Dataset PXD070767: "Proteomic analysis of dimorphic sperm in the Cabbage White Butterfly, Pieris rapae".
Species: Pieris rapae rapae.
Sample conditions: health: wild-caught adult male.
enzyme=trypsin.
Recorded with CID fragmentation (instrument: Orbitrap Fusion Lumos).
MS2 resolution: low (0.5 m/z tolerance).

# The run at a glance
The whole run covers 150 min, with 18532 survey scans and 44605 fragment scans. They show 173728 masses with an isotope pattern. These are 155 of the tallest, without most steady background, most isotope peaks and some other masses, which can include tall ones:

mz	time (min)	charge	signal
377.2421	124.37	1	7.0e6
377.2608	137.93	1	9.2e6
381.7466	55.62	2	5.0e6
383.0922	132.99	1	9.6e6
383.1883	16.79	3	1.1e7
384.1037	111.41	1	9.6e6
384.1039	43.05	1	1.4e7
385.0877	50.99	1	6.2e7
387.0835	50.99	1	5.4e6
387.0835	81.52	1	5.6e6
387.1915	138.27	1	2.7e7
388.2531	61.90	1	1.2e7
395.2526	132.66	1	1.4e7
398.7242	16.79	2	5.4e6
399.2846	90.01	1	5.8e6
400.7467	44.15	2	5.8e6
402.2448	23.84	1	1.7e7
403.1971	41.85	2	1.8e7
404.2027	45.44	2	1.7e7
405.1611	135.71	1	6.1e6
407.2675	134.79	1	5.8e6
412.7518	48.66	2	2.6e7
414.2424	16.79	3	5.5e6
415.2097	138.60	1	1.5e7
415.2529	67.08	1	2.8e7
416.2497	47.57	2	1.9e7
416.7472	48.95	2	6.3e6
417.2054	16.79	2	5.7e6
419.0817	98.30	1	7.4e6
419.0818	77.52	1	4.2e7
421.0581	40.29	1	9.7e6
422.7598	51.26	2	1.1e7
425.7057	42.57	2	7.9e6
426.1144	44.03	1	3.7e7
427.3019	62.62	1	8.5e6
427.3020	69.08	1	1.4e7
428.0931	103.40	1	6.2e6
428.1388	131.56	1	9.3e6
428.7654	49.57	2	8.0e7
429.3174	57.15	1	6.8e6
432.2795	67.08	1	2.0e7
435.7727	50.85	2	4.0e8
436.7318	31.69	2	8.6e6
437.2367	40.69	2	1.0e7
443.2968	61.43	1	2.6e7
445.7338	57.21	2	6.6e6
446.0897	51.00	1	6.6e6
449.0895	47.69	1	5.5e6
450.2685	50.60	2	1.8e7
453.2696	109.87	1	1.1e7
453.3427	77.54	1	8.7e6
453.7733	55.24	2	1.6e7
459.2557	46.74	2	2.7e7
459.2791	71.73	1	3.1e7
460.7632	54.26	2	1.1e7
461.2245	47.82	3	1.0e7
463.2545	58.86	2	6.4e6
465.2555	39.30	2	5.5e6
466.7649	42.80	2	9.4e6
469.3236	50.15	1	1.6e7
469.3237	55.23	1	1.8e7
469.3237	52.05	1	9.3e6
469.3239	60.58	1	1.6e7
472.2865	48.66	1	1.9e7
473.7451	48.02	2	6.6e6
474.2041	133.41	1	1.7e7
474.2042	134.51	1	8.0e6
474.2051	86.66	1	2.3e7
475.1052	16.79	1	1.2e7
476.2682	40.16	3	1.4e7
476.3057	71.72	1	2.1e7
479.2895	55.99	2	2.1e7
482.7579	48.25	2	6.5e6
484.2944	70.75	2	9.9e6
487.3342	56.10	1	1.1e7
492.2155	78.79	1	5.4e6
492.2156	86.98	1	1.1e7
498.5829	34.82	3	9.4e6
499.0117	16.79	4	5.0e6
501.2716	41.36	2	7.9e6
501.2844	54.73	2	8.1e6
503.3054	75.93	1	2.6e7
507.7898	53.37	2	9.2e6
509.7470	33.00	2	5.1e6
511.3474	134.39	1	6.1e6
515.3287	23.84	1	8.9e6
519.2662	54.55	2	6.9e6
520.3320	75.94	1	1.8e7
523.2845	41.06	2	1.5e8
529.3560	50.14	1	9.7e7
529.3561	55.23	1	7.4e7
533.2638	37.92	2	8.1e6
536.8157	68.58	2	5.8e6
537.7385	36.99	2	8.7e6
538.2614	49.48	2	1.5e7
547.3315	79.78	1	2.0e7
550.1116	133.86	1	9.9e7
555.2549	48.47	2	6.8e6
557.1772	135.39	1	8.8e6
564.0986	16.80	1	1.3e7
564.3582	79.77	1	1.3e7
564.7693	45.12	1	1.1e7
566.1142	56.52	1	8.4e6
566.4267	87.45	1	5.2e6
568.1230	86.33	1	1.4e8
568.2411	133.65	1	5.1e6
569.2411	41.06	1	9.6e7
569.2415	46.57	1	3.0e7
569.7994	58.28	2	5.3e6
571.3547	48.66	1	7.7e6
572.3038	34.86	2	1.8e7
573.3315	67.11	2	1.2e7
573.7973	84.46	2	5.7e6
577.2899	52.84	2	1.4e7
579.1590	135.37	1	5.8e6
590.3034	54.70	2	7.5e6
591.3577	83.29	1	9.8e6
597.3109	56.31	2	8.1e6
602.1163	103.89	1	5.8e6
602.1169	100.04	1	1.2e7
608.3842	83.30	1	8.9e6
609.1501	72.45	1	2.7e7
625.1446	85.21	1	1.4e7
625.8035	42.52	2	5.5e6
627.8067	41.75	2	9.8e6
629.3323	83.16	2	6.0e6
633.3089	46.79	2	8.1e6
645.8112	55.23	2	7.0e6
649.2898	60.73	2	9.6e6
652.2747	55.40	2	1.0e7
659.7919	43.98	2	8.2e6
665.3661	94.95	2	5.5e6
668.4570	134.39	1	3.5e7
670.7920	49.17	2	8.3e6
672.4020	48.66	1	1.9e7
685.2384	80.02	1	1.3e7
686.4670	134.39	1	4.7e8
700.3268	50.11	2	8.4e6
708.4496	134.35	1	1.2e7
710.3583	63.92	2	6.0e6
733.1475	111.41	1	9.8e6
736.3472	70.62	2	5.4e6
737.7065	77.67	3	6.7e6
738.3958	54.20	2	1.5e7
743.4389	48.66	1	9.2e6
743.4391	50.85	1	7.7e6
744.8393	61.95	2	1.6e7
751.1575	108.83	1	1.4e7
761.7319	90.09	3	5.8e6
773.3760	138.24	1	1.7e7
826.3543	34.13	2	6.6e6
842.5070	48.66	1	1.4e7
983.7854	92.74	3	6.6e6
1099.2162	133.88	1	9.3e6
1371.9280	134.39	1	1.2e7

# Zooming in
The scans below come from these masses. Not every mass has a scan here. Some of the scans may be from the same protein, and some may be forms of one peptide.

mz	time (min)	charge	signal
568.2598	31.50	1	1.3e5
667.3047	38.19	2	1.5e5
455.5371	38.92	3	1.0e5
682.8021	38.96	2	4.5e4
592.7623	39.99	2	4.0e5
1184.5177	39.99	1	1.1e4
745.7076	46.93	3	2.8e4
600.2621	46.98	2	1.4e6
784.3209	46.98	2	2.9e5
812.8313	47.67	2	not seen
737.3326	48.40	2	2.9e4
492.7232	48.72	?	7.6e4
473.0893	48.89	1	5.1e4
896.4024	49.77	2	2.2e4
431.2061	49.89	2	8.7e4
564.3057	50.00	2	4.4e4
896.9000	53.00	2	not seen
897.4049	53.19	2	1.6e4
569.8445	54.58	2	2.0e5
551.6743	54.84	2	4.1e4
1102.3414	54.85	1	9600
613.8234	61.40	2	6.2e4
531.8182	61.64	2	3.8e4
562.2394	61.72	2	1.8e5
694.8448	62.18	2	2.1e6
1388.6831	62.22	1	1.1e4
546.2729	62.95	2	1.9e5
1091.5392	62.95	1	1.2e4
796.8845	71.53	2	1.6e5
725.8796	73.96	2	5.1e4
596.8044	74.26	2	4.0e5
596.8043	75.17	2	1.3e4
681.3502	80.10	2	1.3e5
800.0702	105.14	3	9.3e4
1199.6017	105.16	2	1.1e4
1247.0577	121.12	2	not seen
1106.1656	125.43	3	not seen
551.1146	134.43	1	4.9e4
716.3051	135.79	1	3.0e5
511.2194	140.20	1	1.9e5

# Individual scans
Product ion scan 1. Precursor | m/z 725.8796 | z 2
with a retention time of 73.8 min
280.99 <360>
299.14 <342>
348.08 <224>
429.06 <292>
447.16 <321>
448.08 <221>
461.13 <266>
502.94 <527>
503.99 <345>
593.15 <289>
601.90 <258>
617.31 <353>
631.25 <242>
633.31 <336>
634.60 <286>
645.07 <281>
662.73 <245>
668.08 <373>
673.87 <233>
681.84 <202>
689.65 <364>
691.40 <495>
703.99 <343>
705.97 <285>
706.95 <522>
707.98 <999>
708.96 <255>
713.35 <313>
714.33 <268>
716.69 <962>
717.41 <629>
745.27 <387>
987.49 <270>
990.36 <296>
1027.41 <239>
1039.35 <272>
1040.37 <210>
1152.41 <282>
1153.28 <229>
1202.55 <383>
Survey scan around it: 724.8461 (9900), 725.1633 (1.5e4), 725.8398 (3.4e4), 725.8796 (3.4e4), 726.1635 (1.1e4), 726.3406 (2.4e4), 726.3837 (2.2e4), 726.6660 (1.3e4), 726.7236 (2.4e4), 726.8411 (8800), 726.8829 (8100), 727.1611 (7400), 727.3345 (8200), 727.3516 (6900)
Peptide matches: {"TFSEQLNALVNSK": 0.99}
Source protein: Apolipophorin-III (PIBRA_LOCUS7311, A0A9P0TL07, Pieris brassicae)
Peak labels: y3 348.08; y4 447.16; b5 593.15; y11++ 601.90; y6 631.25; prec-H2O++ 716.69; y7 745.27; b9-NH3 987.49; y11 1202.55

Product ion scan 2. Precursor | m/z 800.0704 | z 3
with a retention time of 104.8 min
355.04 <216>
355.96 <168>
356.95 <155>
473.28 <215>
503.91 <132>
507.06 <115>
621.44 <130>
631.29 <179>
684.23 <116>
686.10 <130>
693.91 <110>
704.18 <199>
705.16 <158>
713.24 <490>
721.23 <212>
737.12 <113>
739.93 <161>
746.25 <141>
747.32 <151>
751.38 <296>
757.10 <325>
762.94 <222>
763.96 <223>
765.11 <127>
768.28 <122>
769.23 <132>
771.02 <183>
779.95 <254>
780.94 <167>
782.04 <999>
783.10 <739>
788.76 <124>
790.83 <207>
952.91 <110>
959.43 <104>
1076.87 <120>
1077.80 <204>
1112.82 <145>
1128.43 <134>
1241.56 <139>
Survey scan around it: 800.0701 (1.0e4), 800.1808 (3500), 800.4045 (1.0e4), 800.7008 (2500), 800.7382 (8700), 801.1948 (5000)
Peptide matches: {"INC(cam)GQAEELIIQAENELNLAR": 0.60}
Source protein: NADH dehydrogenase [ubiquinone] 1 alpha subcomplex subunit 5 (PIBRA_LOCUS7884, A0A9P0TML8, Pieris brassicae), if the peptide is right
Peak labels: y4 473.28; b11++ 621.44; b13++ 721.23; b20++ 1112.82; b10 1128.43; b11 1241.56

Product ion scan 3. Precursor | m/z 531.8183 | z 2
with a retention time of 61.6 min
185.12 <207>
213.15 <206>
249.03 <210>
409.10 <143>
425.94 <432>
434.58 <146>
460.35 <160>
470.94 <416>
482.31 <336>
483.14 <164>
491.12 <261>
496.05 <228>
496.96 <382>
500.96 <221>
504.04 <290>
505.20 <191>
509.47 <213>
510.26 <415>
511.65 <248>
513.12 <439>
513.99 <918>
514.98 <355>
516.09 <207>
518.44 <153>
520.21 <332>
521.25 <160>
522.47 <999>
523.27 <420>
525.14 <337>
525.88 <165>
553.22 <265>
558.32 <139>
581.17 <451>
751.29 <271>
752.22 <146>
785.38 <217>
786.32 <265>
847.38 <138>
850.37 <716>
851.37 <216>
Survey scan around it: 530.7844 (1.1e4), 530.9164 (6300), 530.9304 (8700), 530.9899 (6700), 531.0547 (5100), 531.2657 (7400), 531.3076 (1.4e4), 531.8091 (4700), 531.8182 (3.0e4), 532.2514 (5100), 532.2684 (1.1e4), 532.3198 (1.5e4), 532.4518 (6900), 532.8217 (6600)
Peptide matches: {"IVVGIATYAR": 0.99}
Source protein: Imaginal disc growth factor (Q6IWP3, Pieris rapae)
Peak labels: a2 185.12; b2 213.15; y3 409.10; y8++ 425.94; b5 482.31; y4 510.26; prec-H2O++ 522.47; b6 553.22; y5 581.17; y7 751.29; y7 M+1 752.22; y8 850.37; y8 M+1 851.37

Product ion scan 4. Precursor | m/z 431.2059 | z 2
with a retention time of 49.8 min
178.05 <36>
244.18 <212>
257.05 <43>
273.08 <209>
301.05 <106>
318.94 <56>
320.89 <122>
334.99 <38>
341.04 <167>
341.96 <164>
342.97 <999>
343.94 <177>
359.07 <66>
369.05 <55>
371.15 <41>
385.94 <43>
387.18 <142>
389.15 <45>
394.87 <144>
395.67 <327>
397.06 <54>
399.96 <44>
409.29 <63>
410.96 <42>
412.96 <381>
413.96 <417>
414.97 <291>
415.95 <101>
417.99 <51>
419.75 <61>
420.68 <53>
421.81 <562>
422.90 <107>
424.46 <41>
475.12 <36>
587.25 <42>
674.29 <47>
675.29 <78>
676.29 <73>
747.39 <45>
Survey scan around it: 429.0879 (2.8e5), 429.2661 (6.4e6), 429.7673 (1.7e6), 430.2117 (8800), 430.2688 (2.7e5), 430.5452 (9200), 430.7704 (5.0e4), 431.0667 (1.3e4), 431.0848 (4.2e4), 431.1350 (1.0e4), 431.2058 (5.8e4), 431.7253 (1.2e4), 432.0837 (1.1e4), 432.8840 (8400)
Peptide matches: {"NASAEVDR": 0.65}
Source protein: Nesprin-1 (PMACD_LOCUS10683, A0A821UPU7, Pieris macdunnoughi), if the peptide is right
Peak labels: b3 273.08; y3-H2O 371.15; y3 389.15; prec-H2O++ 421.81; y7 747.39

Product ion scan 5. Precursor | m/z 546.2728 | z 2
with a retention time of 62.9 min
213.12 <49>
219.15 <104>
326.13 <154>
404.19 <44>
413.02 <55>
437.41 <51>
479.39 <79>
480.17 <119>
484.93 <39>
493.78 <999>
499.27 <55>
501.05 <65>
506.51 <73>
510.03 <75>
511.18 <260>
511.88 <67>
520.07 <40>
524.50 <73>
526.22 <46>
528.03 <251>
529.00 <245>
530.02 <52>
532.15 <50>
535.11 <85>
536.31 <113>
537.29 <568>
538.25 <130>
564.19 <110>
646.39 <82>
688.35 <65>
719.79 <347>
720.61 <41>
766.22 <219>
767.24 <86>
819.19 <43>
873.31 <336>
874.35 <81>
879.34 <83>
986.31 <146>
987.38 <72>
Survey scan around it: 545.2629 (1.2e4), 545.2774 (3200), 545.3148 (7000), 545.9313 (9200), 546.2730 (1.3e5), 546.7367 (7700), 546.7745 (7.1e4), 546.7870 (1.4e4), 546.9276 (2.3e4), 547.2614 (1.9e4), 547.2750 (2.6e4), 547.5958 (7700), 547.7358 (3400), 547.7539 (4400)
Peptide matches: {"VIISDC(cam)GQLS": 0.99}
Source protein: Peptidyl-prolyl cis-trans isomerase (PIBRA_LOCUS11791, A0A9P0TTI8, Pieris brassicae)
Peak labels: b2 213.12; y2 219.15; b3 326.13; y4 404.19; prec-H2O++ 537.29; y5 564.19; b6 688.35; y7 766.22; y7 M+1 767.24; b8 873.31; b8 M+1 874.35; y8 879.34; b9 986.31; b9 M+1 987.38

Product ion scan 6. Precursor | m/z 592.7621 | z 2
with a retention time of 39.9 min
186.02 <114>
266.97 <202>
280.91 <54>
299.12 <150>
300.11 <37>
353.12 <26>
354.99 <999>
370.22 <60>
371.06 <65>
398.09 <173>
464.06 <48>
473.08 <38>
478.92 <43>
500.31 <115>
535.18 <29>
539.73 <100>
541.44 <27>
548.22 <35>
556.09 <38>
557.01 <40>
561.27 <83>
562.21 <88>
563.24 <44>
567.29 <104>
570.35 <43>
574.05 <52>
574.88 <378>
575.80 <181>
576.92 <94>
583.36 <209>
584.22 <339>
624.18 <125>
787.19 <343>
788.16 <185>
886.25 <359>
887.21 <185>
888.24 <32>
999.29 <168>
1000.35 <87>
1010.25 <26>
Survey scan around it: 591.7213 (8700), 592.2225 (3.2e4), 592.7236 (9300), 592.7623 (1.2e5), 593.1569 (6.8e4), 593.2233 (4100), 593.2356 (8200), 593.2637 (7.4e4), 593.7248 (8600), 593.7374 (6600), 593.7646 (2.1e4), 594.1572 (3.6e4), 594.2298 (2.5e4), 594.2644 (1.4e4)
Peptide matches: {"GQIVYC(cam)C(cam)ER": 0.99}
Source protein: Uncharacterized protein (PMACD_LOCUS3085, A0A821P116, Pieris macdunnoughi)
Peak labels: b2 186.02; b3 299.12; a4 370.22; b4 398.09; y3 464.06; y7++ 500.31; b5 561.27; y4 624.18; y5 787.19; y5 M+1 788.16; y6 886.25; y6 M+1 887.21; y7 999.29; y7 M+1 1000.35; b8 1010.25

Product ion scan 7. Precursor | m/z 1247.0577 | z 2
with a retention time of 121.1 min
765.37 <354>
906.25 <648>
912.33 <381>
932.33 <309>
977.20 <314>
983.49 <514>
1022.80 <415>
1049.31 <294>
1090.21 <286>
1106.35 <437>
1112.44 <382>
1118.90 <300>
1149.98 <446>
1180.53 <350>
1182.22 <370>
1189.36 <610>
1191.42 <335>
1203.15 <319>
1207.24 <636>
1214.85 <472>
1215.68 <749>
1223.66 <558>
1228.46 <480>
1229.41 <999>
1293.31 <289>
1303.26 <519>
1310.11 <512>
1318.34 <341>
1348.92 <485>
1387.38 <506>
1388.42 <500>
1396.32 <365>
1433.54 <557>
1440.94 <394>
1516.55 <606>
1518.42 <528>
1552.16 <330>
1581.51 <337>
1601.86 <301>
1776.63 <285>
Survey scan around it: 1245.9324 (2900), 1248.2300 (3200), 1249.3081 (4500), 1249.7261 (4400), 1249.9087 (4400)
Peptide matches: {"(ac)-AGYSEDQLAEFQEAFQLFDSR": 0.45, "(ac)-AGYSEDQIAEFQEAFQLFDSR": 0.45}
Source protein: EF-hand domain-containing protein (PIBRA_LOCUS13235, A0A9P0TXV3, Pieris brassicae)
Peak labels, taking the likeliest candidate: y6 765.37; b8 906.25; y7 912.33; b9 977.20; y8 983.49; b10 1106.35; y9 1112.44; y11 1387.38; y11 M+1 1388.42; y12 1516.55; b14 1581.51

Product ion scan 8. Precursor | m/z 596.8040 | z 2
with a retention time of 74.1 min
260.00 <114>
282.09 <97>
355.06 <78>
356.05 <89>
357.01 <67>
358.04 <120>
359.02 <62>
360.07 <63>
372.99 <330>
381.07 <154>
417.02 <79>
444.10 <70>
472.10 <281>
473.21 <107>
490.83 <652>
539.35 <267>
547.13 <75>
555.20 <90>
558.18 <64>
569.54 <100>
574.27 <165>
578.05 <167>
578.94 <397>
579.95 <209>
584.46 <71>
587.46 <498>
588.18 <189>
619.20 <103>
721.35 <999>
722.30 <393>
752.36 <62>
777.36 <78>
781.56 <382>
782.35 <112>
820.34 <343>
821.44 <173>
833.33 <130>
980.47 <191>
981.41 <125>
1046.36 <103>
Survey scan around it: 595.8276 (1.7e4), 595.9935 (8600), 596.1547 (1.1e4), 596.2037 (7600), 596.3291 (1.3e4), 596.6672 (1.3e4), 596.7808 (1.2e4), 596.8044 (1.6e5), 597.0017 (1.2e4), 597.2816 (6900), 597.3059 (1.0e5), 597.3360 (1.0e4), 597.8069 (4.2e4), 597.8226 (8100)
Peptide matches: {"DPC(cam)VFNSIIK": 0.99}
Source protein: Uncharacterized protein (PMACD_LOCUS9916, A0A821U5Z9, Pieris macdunnoughi)
Peak labels: y2 260.00; b3-H2O 355.06; b3-NH3 or y3-NH3 356.05; b3 372.99; a4 444.10; b4 472.10; b4 M+1 473.21; y8++ 490.83; y9++ 539.35; y5 574.27; prec-H2O++ 587.46; b5 619.20; y6 721.35; y6 M+1 722.30; y7 820.34; y7 M+1 821.44; y8 980.47; y8 M+1 981.41; b9 1046.36

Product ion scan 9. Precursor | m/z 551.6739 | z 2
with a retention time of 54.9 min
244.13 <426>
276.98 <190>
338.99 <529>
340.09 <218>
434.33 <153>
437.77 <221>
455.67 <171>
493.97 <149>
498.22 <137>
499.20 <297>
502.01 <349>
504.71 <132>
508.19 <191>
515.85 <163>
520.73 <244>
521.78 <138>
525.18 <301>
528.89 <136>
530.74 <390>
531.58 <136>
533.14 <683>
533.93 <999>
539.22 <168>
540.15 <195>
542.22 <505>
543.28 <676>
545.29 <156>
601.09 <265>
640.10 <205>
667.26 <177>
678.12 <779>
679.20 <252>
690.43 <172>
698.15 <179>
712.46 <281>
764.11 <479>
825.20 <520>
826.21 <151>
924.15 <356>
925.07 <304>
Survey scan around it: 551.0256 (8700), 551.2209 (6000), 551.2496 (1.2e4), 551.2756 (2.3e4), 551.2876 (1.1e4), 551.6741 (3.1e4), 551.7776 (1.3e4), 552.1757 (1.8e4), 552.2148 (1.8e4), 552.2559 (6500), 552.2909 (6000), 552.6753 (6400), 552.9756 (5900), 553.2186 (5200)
Peptide matches: {"NC(cam)YYYC(cam)C(cam)": 0.90}
Source protein: Uncharacterized protein (PMACD_LOCUS3085, A0A821P116, Pieris macdunnoughi)
Peak labels: y2 338.99; y3 502.01; prec-H2O++ 542.22; b4 601.09; b5 764.11; b6 924.15

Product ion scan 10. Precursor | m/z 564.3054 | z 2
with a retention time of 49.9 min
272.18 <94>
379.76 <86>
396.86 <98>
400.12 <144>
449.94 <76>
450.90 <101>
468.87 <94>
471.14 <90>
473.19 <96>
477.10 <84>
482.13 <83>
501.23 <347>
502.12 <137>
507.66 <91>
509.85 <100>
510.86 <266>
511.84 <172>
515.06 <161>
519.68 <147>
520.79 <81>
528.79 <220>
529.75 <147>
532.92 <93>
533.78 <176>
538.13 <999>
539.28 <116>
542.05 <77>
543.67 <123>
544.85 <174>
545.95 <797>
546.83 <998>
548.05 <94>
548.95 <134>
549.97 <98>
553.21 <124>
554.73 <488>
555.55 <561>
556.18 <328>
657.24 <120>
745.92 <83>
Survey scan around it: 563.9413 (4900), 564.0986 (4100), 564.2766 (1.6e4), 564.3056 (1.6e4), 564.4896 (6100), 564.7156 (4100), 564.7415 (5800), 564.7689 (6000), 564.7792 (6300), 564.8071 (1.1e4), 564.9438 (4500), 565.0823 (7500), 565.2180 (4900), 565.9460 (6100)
Peptide matches: {"ELVEGVTGAPR": 0.90}
Source protein: Protein sleepless (PIBRA_LOCUS6771, A0A9P0XCT4, Pieris brassicae)
Peak labels: y2 272.18; y4 400.12; b4 471.14; y5 501.23; y5 M+1 502.12; prec-H2O++ 555.55; prec-NH3++ 556.18; y7 657.24

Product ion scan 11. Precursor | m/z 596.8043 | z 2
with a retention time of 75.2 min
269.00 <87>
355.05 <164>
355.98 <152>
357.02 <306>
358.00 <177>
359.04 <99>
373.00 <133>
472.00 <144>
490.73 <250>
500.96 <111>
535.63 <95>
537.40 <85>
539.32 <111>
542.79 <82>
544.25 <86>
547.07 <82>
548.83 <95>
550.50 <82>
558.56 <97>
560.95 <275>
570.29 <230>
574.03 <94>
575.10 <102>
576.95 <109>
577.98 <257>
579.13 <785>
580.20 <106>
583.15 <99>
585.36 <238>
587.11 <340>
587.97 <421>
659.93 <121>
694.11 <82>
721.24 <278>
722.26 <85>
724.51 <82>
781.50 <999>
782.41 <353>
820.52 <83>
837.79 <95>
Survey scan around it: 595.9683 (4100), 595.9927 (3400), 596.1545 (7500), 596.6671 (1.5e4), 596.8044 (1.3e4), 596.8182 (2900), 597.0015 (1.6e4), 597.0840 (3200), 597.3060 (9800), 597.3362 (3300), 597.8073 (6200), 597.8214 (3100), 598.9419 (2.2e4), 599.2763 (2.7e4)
The same precursor as scan 8. The peaks in common include that scan's b4, y5, y6, y7, y8++ and y9++.
Peptide matches: {"DPC(cam)VFNSIIK": 0.98}
Source protein: Uncharacterized protein (PMACD_LOCUS9916, A0A821U5Z9, Pieris macdunnoughi)
Peak labels: b3-H2O or y3-H2O 355.05; b3 or y3 373.00; b4 472.00; y8++ 490.73; y9++ 539.32; y5 574.03; prec-H2O++ 587.97; y6 721.24; y6 M+1 722.26; y7 820.52

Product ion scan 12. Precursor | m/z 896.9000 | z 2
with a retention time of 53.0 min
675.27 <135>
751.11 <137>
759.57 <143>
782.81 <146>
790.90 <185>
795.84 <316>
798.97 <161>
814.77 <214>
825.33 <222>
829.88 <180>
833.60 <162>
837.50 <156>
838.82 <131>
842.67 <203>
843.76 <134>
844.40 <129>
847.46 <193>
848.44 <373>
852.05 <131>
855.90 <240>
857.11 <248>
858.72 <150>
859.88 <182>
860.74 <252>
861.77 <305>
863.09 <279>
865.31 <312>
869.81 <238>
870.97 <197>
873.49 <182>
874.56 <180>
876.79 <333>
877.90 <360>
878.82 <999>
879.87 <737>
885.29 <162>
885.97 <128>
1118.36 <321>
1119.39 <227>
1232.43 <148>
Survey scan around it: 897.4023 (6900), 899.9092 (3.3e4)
Peptide matches: {"TC(cam)LDANPTELNQTC(cam)R": 0.90}
Source protein: Protein sleepless (PIBRA_LOCUS6771, A0A9P0XCT4, Pieris brassicae)
Peak labels: b6 675.27; y9 1118.36; y9 M+1 1119.39; y10 1232.43

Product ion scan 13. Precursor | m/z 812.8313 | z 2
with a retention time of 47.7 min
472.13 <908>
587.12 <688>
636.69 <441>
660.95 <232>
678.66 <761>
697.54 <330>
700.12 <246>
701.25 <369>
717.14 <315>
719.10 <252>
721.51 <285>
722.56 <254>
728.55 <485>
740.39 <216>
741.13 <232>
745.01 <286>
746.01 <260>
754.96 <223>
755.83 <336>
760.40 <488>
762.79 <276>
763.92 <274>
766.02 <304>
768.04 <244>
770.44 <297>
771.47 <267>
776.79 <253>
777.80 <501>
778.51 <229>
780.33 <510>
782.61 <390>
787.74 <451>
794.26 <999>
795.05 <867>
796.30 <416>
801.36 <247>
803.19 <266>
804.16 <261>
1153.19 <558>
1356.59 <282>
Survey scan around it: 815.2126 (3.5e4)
Peptide matches: {"(cam)-SSC(cam)EDC(cam)EIDPVTR": 0.90}
Source protein: Uncharacterized protein (PIBRA_LOCUS7635, A0A9P0TG46, Pieris brassicae)
Peak labels: y4 472.13; y5 587.12; y11++ 697.54; y6 700.12; y12++ 741.13; a6 768.04; b9 1153.19

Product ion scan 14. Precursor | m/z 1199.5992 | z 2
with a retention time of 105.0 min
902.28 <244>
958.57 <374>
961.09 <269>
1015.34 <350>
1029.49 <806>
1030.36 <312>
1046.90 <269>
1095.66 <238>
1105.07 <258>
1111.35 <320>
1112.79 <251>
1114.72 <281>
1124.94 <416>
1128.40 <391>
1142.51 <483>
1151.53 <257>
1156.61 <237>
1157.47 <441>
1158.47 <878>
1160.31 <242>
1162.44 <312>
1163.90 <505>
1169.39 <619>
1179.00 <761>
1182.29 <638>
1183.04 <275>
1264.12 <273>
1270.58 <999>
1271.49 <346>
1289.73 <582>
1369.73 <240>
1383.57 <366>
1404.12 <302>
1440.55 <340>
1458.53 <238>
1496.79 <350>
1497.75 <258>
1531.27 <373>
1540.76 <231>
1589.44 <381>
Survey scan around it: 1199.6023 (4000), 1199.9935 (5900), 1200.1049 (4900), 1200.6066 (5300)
Peptide matches: {"INC(cam)GQAEELIIQAENELNLAR": 0.90}
Source protein: NADH dehydrogenase [ubiquinone] 1 alpha subcomplex subunit 5 (PIBRA_LOCUS7884, A0A9P0TML8, Pieris brassicae)
Peak labels: b8 902.28; b9 1015.34; y9 1029.49; y9 M+1 1030.36; b10 1128.40; y10 1157.47; y11 1270.58; y11 M+1 1271.49; b12 1369.73; y12 1383.57; b13 1440.55; y13 1496.79; y13 M+1 1497.75

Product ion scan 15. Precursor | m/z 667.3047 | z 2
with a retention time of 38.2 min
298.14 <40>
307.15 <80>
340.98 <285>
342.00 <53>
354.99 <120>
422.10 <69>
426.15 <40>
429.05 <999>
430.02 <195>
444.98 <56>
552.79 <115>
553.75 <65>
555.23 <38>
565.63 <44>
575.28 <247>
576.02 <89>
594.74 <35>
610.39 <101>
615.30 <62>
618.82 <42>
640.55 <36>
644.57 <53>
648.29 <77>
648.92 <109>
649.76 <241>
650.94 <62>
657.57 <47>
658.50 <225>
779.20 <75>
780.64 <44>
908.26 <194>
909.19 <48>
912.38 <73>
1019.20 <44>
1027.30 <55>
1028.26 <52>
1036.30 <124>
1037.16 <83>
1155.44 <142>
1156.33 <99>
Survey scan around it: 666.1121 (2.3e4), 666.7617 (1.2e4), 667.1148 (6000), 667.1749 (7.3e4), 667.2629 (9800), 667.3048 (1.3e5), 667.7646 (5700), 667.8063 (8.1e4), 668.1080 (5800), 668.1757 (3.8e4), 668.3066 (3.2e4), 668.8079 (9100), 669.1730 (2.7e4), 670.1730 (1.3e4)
Peptide matches: {"LAIQENNEDKC(cam)": 0.99}
Source protein: Uncharacterized protein (PMACD_LOCUS8473, A0A821T6X0, Pieris macdunnoughi)
Peak labels: b3 298.14; y2 307.15; y3 422.10; b4 426.15; b5 555.23; y9++ 575.28; y5-NH3 648.29; prec-H2O++ 658.50; y6 779.20; y7 908.26; y7 M+1 909.19; b8 912.38; b9 1027.30; y8 1036.30; y8 M+1 1037.16; b10 1155.44; b10 M+1 1156.33

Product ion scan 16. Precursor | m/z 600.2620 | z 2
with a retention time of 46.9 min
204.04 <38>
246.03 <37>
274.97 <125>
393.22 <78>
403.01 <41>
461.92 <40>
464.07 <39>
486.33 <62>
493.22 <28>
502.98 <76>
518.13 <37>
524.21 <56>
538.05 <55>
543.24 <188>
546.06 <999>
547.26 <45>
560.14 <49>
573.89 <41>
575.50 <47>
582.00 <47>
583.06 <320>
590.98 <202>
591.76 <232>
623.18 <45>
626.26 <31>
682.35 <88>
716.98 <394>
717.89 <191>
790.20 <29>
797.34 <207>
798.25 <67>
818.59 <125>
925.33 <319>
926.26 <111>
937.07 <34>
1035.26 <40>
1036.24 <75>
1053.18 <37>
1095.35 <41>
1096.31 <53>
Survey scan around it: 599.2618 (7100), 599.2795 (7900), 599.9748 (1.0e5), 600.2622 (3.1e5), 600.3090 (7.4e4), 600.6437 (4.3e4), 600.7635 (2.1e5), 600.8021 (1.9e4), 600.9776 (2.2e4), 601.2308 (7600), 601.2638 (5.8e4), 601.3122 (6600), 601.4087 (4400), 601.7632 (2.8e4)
Peptide matches: {"NC(cam)QDGTMFVK": 0.99}
Source protein: Uncharacterized protein (PIBRA_LOCUS4587, A0A9P0T9X8, Pieris brassicae)
Peak labels: y2 246.03; b2 274.97; y3 393.22; b3 403.01; b4 518.13; y4 524.21; y9++ 543.24; prec-H2O++ 590.98; y6 682.35; b7-NH3 790.20; y7 797.34; y7 M+1 798.25; y8 925.33; y8 M+1 926.26; b9-H2O 1035.26

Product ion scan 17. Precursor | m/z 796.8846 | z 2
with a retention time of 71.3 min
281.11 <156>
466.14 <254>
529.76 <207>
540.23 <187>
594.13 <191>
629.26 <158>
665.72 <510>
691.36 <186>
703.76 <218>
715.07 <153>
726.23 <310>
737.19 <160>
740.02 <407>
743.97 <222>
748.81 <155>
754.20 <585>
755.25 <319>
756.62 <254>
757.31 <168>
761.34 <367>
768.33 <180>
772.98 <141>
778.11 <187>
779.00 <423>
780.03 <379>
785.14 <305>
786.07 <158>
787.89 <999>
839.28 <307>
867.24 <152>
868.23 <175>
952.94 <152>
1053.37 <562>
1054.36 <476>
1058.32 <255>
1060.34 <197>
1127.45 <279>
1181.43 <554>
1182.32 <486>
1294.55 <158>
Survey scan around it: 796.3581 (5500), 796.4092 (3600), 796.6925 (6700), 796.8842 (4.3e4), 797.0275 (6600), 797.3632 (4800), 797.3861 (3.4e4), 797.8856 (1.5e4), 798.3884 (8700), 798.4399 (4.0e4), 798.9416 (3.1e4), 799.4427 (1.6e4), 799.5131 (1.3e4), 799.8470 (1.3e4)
Peptide matches: {"NPSIQWIC(cam)GAYQR": 0.99}
Source protein: Uncharacterized protein (PIBRA_LOCUS4587, A0A9P0T9X8, Pieris brassicae)
Peak labels: b3-H2O 281.11; y3 466.14; b5 540.23; y5 594.13; y11++ 691.36; b6 726.23; y6-NH3 737.19; y12++ 740.02; y6 754.20; y6 M+1 755.25; prec-H2O++ 787.89; b7 839.28; y7 867.24; y8 1053.37; y8 M+1 1054.36; b10 1127.45; y9 1181.43; y9 M+1 1182.32; y10 1294.55

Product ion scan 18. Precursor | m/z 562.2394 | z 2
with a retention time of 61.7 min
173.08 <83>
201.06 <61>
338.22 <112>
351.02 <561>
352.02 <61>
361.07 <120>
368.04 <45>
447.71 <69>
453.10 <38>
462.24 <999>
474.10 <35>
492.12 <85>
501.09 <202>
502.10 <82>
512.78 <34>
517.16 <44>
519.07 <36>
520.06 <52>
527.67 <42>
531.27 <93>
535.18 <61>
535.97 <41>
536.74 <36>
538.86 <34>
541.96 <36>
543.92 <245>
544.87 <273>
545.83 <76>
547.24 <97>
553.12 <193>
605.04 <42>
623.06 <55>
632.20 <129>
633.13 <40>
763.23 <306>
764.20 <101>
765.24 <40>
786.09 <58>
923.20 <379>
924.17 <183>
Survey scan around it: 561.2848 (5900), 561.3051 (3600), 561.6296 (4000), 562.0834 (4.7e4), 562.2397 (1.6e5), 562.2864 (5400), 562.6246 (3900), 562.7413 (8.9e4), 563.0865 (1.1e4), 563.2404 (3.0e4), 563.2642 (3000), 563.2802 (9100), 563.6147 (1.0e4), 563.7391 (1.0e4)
Peptide matches: {"SLC(cam)MMYYR": 0.99}
Source protein: Uncharacterized protein (PIBRA_LOCUS4587, A0A9P0T9X8, Pieris brassicae)
Peak labels: a2 173.08; b2 201.06; y2 338.22; b3 361.07; y6++ 462.24; b4-H2O 474.10; b4 492.12; y3 501.09; y3 M+1 502.10; prec-H2O++ 553.12; b5 623.06; y4 632.20; y4 M+1 633.13; y5 763.23; y5 M+1 764.20; b6 786.09; y6 923.20; y6 M+1 924.17

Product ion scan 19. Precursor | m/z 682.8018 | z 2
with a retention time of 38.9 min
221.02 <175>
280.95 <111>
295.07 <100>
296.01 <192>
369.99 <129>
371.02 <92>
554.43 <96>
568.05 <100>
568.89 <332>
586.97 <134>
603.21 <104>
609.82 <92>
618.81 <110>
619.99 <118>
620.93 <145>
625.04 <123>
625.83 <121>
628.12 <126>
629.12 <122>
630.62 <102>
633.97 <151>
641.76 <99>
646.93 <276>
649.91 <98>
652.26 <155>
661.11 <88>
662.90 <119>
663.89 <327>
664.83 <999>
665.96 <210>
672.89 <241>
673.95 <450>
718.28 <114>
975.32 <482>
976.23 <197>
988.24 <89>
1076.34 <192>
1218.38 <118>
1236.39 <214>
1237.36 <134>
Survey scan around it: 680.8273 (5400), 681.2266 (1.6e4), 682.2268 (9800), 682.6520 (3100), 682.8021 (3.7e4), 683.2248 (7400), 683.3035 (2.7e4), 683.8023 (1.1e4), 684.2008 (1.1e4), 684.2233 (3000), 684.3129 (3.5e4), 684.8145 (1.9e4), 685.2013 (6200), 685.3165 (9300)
Peptide matches: {"KC(cam)TPC(cam)PEDMVK": 0.99}
Source protein: Uncharacterized protein (PIBRA_LOCUS4587, A0A9P0T9X8, Pieris brassicae)
Peak labels: y5-H2O 603.21; b10++ or y10-H2O++ 609.82; y10++ 618.81; prec-H2O++ 673.95; y6 718.28; y8 975.32; y8 M+1 976.23; b8 988.24; y9 1076.34; b10 1218.38; y10 1236.39; y10 M+1 1237.36

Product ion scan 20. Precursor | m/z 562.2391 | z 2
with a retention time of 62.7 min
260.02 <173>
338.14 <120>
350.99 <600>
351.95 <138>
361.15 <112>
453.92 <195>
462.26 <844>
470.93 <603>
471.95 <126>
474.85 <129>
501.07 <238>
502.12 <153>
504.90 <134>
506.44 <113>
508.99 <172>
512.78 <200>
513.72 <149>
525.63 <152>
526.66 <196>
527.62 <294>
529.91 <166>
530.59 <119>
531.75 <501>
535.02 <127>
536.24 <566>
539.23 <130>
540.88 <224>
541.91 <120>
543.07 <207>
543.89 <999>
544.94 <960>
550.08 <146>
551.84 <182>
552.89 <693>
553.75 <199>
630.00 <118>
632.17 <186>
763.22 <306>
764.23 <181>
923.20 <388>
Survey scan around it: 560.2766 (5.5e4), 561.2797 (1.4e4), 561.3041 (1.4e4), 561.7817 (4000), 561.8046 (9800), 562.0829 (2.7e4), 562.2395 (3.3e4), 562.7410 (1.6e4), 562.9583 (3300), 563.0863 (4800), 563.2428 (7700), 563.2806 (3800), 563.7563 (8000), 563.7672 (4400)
Same precursor as scan 18. Shared peaks include scan 18's b3, y2, y3, y4, y5, y6 and y6++.
Peptide matches: {"SLC(cam)MMYYR": 0.99}
Source protein: Uncharacterized protein (PIBRA_LOCUS4587, A0A9P0T9X8, Pieris brassicae)
Peak labels: y2 338.14; b3 361.15; y6++ 462.26; y3 501.07; prec-H2O++ 552.89; y4 632.17; y5 763.22; y5 M+1 764.23; y6 923.20

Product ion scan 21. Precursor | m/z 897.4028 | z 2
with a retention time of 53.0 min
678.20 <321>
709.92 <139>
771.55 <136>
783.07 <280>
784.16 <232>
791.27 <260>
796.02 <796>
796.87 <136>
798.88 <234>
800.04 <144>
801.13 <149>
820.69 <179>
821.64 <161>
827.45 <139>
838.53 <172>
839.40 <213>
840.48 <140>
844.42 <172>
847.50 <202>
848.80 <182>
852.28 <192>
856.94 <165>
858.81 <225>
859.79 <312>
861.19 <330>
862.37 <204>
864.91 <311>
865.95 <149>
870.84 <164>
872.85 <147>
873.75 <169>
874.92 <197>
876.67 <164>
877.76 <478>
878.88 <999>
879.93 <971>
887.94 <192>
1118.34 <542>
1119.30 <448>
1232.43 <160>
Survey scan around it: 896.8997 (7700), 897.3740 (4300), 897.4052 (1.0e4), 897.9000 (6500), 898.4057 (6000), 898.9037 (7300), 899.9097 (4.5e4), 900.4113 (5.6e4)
Peptide matches: {"TC(cam)LDANPTELNQTC(cam)R as its M+1 isotope": 0.70}
Source protein: Protein sleepless (PIBRA_LOCUS6771, A0A9P0XCT4, Pieris brassicae), if the peptide is right
Peak labels: y5 678.20; y12++ 709.92; y6 791.27; prec-H2O++ 887.94; y9 1118.34; y9 M+1 1119.30; y10 1232.43

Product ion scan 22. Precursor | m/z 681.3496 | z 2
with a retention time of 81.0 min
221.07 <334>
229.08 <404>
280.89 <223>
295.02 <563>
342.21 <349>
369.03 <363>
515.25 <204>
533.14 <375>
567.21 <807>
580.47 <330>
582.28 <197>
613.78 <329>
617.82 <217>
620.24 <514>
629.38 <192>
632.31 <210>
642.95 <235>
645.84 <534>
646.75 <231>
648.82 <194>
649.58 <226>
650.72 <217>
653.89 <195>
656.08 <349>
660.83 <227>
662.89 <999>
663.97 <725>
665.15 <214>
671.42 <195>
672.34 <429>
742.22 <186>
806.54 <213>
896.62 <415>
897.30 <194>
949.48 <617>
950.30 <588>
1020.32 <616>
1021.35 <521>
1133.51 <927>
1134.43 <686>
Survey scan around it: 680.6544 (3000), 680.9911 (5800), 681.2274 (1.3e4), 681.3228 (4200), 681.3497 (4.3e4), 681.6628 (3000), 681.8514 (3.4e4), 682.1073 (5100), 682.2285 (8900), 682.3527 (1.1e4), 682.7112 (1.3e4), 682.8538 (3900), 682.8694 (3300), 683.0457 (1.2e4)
Peptide matches: {"VELADDVSSIWK": 0.99}
Source protein: Uncharacterized protein (PMACD_LOCUS6153, A0A821RLL2, Pieris macdunnoughi)
Peak labels: b2 229.08; b3 342.21; y4-H2O 515.25; y4 533.14; y10++ 567.21; y5 620.24; y11++ 632.31; prec-H2O++ 672.34; b7 742.22; y8 949.48; y9 1020.32; y10 1133.51; y10 M+1 1134.43

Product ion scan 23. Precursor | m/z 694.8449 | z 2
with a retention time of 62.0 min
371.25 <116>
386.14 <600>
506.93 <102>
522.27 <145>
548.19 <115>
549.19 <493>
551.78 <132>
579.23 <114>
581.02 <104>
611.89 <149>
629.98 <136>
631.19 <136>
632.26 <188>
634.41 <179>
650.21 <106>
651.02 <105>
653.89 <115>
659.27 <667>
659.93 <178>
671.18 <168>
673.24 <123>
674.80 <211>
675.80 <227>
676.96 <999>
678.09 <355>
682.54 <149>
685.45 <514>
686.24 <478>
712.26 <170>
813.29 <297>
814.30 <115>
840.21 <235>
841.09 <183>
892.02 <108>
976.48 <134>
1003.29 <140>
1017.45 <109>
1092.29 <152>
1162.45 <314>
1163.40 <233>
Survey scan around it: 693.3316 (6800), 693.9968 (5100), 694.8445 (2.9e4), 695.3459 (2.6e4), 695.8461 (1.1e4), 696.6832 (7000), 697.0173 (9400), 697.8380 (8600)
Peptide matches: {"ILAEYSYYPNR": 0.90}
Source protein: Uncharacterized protein (PMACD_LOCUS9916, A0A821U5Z9, Pieris macdunnoughi)
Peak labels: y3 386.14; y4 549.19; b6-H2O 659.27; prec-H2O++ 685.45; y5 712.26; b7 840.21; b8 1003.29; y9 1162.45; y9 M+1 1163.40

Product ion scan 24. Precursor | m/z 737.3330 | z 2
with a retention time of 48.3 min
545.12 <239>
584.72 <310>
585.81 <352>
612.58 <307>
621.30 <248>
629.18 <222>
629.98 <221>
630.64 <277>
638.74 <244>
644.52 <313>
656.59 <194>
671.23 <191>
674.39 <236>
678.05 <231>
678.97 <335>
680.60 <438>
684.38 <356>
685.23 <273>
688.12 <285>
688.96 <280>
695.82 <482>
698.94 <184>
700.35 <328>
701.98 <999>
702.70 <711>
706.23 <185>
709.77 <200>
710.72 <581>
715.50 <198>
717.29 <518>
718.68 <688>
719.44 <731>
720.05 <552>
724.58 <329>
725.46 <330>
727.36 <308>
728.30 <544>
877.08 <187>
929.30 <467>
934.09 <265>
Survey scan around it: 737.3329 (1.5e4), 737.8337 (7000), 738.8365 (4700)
Peptide matches: {"ITNSESDFGNAYR": 0.90}
Source protein: Apolipophorins (PMACD_LOCUS13345, A0A821WLS8, Pieris macdunnoughi)
Peak labels: b5 545.12; y6 727.36; prec-H2O++ 728.30; y8 929.30

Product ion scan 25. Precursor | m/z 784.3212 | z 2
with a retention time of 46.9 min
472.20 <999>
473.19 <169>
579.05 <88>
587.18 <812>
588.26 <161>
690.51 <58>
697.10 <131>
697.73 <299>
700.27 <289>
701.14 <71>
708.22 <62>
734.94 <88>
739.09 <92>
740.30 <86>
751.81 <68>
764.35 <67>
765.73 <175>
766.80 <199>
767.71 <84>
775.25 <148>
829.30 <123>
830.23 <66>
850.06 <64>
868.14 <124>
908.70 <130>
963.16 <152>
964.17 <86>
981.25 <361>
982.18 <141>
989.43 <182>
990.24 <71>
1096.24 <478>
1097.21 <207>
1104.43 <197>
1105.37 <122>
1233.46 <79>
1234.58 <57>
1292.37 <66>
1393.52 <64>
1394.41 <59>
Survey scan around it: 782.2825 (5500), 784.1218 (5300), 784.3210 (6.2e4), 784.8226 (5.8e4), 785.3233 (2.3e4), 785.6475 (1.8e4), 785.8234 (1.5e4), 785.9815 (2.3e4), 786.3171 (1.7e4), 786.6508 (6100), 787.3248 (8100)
Against scan 13, this peptide measures about 57.02 Da lighter. The peaks in common include that scan's y4, y5, y6 and y11++. Shifted by that mass: scan 13's b9 to 1096.24.
Peptide matches: {"SSC(cam)EDC(cam)EIDPVTR": 0.99}
Source protein: Uncharacterized protein (PIBRA_LOCUS7635, A0A9P0TG46, Pieris brassicae)
Peak labels: y4 472.20; y4 M+1 473.19; b5 579.05; y5 587.18; y5 M+1 588.26; y11++ 697.73; y6 700.27; y6 M+1 701.14; b6 739.09; prec-H2O++ 775.25; y7 829.30; y7 M+1 830.23; b7-H2O 850.06; b7 868.14; b8-H2O 963.16; b8-H2O M+1 964.17; b8 981.25; b8 M+1 982.18; y8 989.43; y8 M+1 990.24; b9 1096.24; b9 M+1 1097.21; y9 1104.43; y9 M+1 1105.37; y10 1233.46; y10 M+1 1234.58; b11 1292.37

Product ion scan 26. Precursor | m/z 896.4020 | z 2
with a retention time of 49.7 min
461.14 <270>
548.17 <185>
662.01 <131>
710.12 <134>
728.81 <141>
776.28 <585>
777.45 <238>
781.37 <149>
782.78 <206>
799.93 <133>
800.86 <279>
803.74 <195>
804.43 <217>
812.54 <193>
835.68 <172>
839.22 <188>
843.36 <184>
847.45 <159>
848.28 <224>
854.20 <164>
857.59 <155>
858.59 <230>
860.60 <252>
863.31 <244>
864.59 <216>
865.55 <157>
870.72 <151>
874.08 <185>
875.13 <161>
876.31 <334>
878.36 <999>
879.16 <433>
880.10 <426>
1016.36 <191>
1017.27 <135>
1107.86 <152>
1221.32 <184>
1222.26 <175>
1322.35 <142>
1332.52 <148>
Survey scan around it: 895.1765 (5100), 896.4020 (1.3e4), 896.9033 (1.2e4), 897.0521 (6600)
Peptide matches: {"AIVDATGC(cam)EVGGNSPC(cam)GK": 0.99}
Source protein: NADH dehydrogenase [ubiquinone] flavoprotein 2, mitochondrial (PIBRA_LOCUS9264, A0A9P0TJN1, Pieris brassicae)
Peak labels: y4 461.14; y5 548.17; y8 776.28; y8 M+1 777.45; y16++ 804.43; b10 1016.36; b10 M+1 1017.27; y12 1221.32; y12 M+1 1222.26; y13 1322.35

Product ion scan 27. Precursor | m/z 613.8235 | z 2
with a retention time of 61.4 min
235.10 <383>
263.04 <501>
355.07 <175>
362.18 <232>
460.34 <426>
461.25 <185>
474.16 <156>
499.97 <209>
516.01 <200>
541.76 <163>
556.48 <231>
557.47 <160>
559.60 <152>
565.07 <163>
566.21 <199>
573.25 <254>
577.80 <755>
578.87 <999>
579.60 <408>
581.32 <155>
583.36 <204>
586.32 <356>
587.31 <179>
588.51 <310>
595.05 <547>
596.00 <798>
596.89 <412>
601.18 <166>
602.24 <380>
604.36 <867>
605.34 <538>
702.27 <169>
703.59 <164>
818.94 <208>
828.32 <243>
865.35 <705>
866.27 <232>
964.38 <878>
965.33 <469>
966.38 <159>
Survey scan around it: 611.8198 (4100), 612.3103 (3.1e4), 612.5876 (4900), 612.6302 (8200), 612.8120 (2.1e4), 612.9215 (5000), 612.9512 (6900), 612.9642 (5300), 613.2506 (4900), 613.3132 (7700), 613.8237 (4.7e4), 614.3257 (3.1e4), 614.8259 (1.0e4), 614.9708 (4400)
Peptide matches: {"VYVYDLNVNK": 0.99}
Source protein: Dynein intermediate chain 2, ciliary (PIBRA_LOCUS7186, A0A9P0TNI3, Pieris brassicae)
Peak labels: a2 235.10; b2 263.04; b3 362.18; y4 474.16; prec-H2O++ 604.36; y6 702.27; y7 865.35; y7 M+1 866.27; y8 964.38; y8 M+1 965.33

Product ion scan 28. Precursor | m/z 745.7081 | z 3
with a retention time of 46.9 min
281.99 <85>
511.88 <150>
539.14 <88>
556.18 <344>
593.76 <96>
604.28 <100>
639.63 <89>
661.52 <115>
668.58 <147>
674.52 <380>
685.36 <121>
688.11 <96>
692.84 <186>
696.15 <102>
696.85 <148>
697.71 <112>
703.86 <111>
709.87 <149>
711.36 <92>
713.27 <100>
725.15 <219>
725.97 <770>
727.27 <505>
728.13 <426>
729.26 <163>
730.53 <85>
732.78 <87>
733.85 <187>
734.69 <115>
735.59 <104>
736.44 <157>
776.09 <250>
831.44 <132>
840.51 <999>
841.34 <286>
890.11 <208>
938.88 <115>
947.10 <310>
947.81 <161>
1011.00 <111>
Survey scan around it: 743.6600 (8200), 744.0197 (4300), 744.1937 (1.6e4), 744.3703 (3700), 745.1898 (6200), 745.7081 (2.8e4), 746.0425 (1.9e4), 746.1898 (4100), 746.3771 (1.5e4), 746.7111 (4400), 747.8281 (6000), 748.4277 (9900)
Peptide matches: {"DVQNVETGNANARPEVAPPTR": 0.99}
Source protein: Aquaporin (PIBRA_LOCUS11162, A0A9P0XG66, Pieris brassicae)
Peak labels: y9++ or y15-H2O+++ 511.88; b5 556.18; y17+++ 593.76; y11++ 604.28; y19+++ 674.52; b6 or b13++ 685.36; y13++ 696.85; b14++ 733.85; y15++ 776.09; y16++ 840.51; y17++ 890.11; y18++ 947.10; y19++ 1011.00

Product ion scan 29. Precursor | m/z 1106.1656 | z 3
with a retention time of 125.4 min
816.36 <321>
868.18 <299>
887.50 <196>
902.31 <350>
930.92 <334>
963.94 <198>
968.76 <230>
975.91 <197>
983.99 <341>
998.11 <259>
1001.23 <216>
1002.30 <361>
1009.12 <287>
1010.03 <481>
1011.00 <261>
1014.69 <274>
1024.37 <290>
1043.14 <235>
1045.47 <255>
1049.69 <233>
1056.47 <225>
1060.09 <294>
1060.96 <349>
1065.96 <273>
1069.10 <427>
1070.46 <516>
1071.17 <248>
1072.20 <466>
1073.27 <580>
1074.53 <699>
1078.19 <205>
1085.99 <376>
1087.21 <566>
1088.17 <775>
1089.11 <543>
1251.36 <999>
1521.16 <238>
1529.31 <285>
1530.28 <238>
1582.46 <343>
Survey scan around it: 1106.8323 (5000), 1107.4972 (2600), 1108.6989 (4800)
Peptide matches: {"VC(cam)PETESVYDDAFFEALDGVANALDNLDAR": 0.90}
Source protein: E1 ubiquitin-activating enzyme (PIBRA_LOCUS5109, A0A9P0TGA0, Pieris brassicae)
Peak labels: y7 816.36; y8 887.50; b8 or y17++ 902.31; b16++ 930.92; y18++ 975.91; y9 1001.23; y20-H2O++ 1060.09; y20++ 1069.10; y10 1072.20; b19++ 1073.27; b23++ 1251.36; y28++ 1529.31

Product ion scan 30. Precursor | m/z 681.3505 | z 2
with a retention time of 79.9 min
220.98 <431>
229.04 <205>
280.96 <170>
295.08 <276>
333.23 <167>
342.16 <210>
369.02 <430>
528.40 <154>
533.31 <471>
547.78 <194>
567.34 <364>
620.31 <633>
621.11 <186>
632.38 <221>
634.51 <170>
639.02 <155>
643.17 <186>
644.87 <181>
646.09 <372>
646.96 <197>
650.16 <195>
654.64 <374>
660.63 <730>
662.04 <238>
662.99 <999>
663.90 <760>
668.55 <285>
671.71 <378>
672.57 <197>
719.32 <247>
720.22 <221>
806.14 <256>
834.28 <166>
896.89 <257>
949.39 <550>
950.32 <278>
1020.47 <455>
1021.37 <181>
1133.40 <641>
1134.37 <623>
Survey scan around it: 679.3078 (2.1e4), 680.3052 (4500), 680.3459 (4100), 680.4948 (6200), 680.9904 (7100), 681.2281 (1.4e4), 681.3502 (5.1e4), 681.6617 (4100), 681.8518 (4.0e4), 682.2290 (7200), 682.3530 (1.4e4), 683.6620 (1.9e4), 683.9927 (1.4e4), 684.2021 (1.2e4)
The same precursor as scan 22. Shared peaks include scan 22's b2, b3, y4, y5, y8, y9, y10 and y10++.
Peptide matches: {"VELADDVSSIWK": 0.99}
Source protein: Uncharacterized protein (PMACD_LOCUS6153, A0A821RLL2, Pieris macdunnoughi)
Peak labels: b2 229.04; y2 333.23; b3 342.16; b5 528.40; y4 533.31; y10++ 567.34; y5 620.31; b6 643.17; y6 719.32; y7 834.28; y8 949.39; y8 M+1 950.32; y9 1020.47; y9 M+1 1021.37; y10 1133.40

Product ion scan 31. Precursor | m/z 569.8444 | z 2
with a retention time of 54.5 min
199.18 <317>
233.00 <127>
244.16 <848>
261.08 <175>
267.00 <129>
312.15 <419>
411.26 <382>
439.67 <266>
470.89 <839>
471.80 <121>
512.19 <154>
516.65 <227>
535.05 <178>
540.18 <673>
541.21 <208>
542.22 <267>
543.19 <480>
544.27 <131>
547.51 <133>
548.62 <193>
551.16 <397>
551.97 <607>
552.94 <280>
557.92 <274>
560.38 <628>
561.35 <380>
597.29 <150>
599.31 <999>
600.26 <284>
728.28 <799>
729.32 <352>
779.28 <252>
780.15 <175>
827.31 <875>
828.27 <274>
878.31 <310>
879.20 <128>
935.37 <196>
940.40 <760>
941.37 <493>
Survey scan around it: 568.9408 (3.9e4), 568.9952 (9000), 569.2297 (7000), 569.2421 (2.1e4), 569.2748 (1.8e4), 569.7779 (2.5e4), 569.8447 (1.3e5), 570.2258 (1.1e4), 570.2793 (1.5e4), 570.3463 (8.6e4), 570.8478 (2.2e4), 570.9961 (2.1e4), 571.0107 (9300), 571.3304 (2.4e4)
Peptide matches: {"VVIVEGPVAAGK": 0.99}
Source protein: NADH dehydrogenase [ubiquinone] 1 alpha subcomplex subunit 10, mitochondrial (PIBRA_LOCUS4408, A0A9P0T823, Pieris brassicae)
Peak labels: b2 199.18; b3 312.15; b4 411.26; y10++ 470.89; a5 512.19; b5 540.18; b5 M+1 541.21; y6 542.22; prec-H2O++ 560.38; b6 597.29; y7 599.31; y7 M+1 600.26; y8 728.28; y8 M+1 729.32; y9 827.31; y9 M+1 828.27; b10 935.37; y10 940.40; y10 M+1 941.37

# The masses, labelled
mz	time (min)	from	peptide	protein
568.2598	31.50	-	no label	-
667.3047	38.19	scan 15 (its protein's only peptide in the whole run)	LAIQENNEDKC(cam)	Uncharacterized protein (A0A821T6X0) (rests on one peptide)
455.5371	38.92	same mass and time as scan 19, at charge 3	KC(cam)TPC(cam)PEDMVK	Uncharacterized protein (A0A9P0T9X8)
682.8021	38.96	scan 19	KC(cam)TPC(cam)PEDMVK	Uncharacterized protein (A0A9P0T9X8)
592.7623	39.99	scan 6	GQIVYC(cam)C(cam)ER	Uncharacterized protein (A0A821P116)
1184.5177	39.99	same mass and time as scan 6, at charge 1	GQIVYC(cam)C(cam)ER	Uncharacterized protein (A0A821P116)
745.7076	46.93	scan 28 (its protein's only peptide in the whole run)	DVQNVETGNANARPEVAPPTR	Aquaporin (A0A9P0XG66) (rests on one peptide)
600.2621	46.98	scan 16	NC(cam)QDGTMFVK	Uncharacterized protein (A0A9P0T9X8)
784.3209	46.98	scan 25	SSC(cam)EDC(cam)EIDPVTR	Uncharacterized protein (A0A9P0TG46)
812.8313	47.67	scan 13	(cam)-SSC(cam)EDC(cam)EIDPVTR	Uncharacterized protein (A0A9P0TG46)
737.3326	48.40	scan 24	ITNSESDFGNAYR	Apolipophorins (A0A821WLS8)
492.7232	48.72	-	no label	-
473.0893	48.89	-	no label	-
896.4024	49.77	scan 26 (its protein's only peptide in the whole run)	AIVDATGC(cam)EVGGNSPC(cam)GK	NADH dehydrogenase [ubiquinone] flavoprotein 2, mitochondrial (A0A9P0TJN1) (rests on one peptide)
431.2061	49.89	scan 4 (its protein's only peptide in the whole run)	NASAEVDR (uncertain)	Nesprin-1 (A0A821UPU7), if the peptide is right (rests on one peptide)
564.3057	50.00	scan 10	ELVEGVTGAPR	Protein sleepless (A0A9P0XCT4)
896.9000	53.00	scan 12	TC(cam)LDANPTELNQTC(cam)R	Protein sleepless (A0A9P0XCT4)
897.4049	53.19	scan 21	TC(cam)LDANPTELNQTC(cam)R as its M+1 isotope (uncertain)	Protein sleepless (A0A9P0XCT4), if the peptide is right
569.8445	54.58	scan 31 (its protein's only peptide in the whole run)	VVIVEGPVAAGK	NADH dehydrogenase [ubiquinone] 1 alpha subcomplex subunit 10, mitochondrial (A0A9P0T823) (rests on one peptide)
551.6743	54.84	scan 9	NC(cam)YYYC(cam)C(cam)	Uncharacterized protein (A0A821P116)
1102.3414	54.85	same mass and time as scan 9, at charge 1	NC(cam)YYYC(cam)C(cam)	Uncharacterized protein (A0A821P116)
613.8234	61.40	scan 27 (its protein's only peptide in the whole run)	VYVYDLNVNK	Dynein intermediate chain 2, ciliary (A0A9P0TNI3) (rests on one peptide)
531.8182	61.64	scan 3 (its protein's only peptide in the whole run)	IVVGIATYAR	Imaginal disc growth factor (Q6IWP3) (rests on one peptide)
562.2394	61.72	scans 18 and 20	SLC(cam)MMYYR	Uncharacterized protein (A0A9P0T9X8)
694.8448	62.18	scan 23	ILAEYSYYPNR	Uncharacterized protein (A0A821U5Z9)
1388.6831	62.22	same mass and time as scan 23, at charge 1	ILAEYSYYPNR	Uncharacterized protein (A0A821U5Z9)
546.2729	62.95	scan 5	VIISDC(cam)GQLS	Peptidyl-prolyl cis-trans isomerase (A0A9P0TTI8)
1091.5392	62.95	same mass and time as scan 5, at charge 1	VIISDC(cam)GQLS	Peptidyl-prolyl cis-trans isomerase (A0A9P0TTI8)
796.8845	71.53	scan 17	NPSIQWIC(cam)GAYQR	Uncharacterized protein (A0A9P0T9X8)
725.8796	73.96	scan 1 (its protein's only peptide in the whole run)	TFSEQLNALVNSK	Apolipophorin-III (A0A9P0TL07) (rests on one peptide)
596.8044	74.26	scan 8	DPC(cam)VFNSIIK	Uncharacterized protein (A0A821U5Z9)
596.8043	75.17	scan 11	DPC(cam)VFNSIIK	Uncharacterized protein (A0A821U5Z9)
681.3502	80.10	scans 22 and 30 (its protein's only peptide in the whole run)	VELADDVSSIWK	Uncharacterized protein (A0A821RLL2) (rests on one peptide)
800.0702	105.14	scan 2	INC(cam)GQAEELIIQAENELNLAR (uncertain)	NADH dehydrogenase [ubiquinone] 1 alpha subcomplex subunit 5 (A0A9P0TML8), if the peptide is right
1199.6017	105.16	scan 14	INC(cam)GQAEELIIQAENELNLAR	NADH dehydrogenase [ubiquinone] 1 alpha subcomplex subunit 5 (A0A9P0TML8)
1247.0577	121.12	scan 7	(ac)-AGYSEDQLAEFQEAFQLFDSR (I or L uncertain)	EF-hand domain-containing protein (A0A9P0TXV3)
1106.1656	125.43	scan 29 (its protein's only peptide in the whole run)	VC(cam)PETESVYDDAFFEALDGVANALDNLDAR	E1 ubiquitin-activating enzyme (A0A9P0TGA0) (rests on one peptide)
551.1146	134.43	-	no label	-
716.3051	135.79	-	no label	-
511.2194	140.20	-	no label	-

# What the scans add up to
- Scans 6 and 9: 2 peptides of Uncharacterized protein (PMACD_LOCUS3085, A0A821P116, Pieris macdunnoughi). These scans cover residues 43-51 and 397-403 of its 403 residues.
- Scans 8, 11 and 23: 2 peptides of Uncharacterized protein (PMACD_LOCUS9916, A0A821U5Z9, Pieris macdunnoughi). These scans cover residues 157-166 and 228-238 of its 296 residues.
- Scans 10 and 12: 2 peptides of Protein sleepless (PIBRA_LOCUS6771, A0A9P0XCT4, Pieris brassicae). These scans cover residues 102-112 and 127-141 of its 195 residues. Scan 21 may belong here too.
- Scans 16, 17, 18, 19 and 20: 4 peptides of Uncharacterized protein (PIBRA_LOCUS4587, A0A9P0T9X8, Pieris brassicae). These scans cover residues 1245-1255, 1259-1271 and 1278-1295 of its 1339 residues.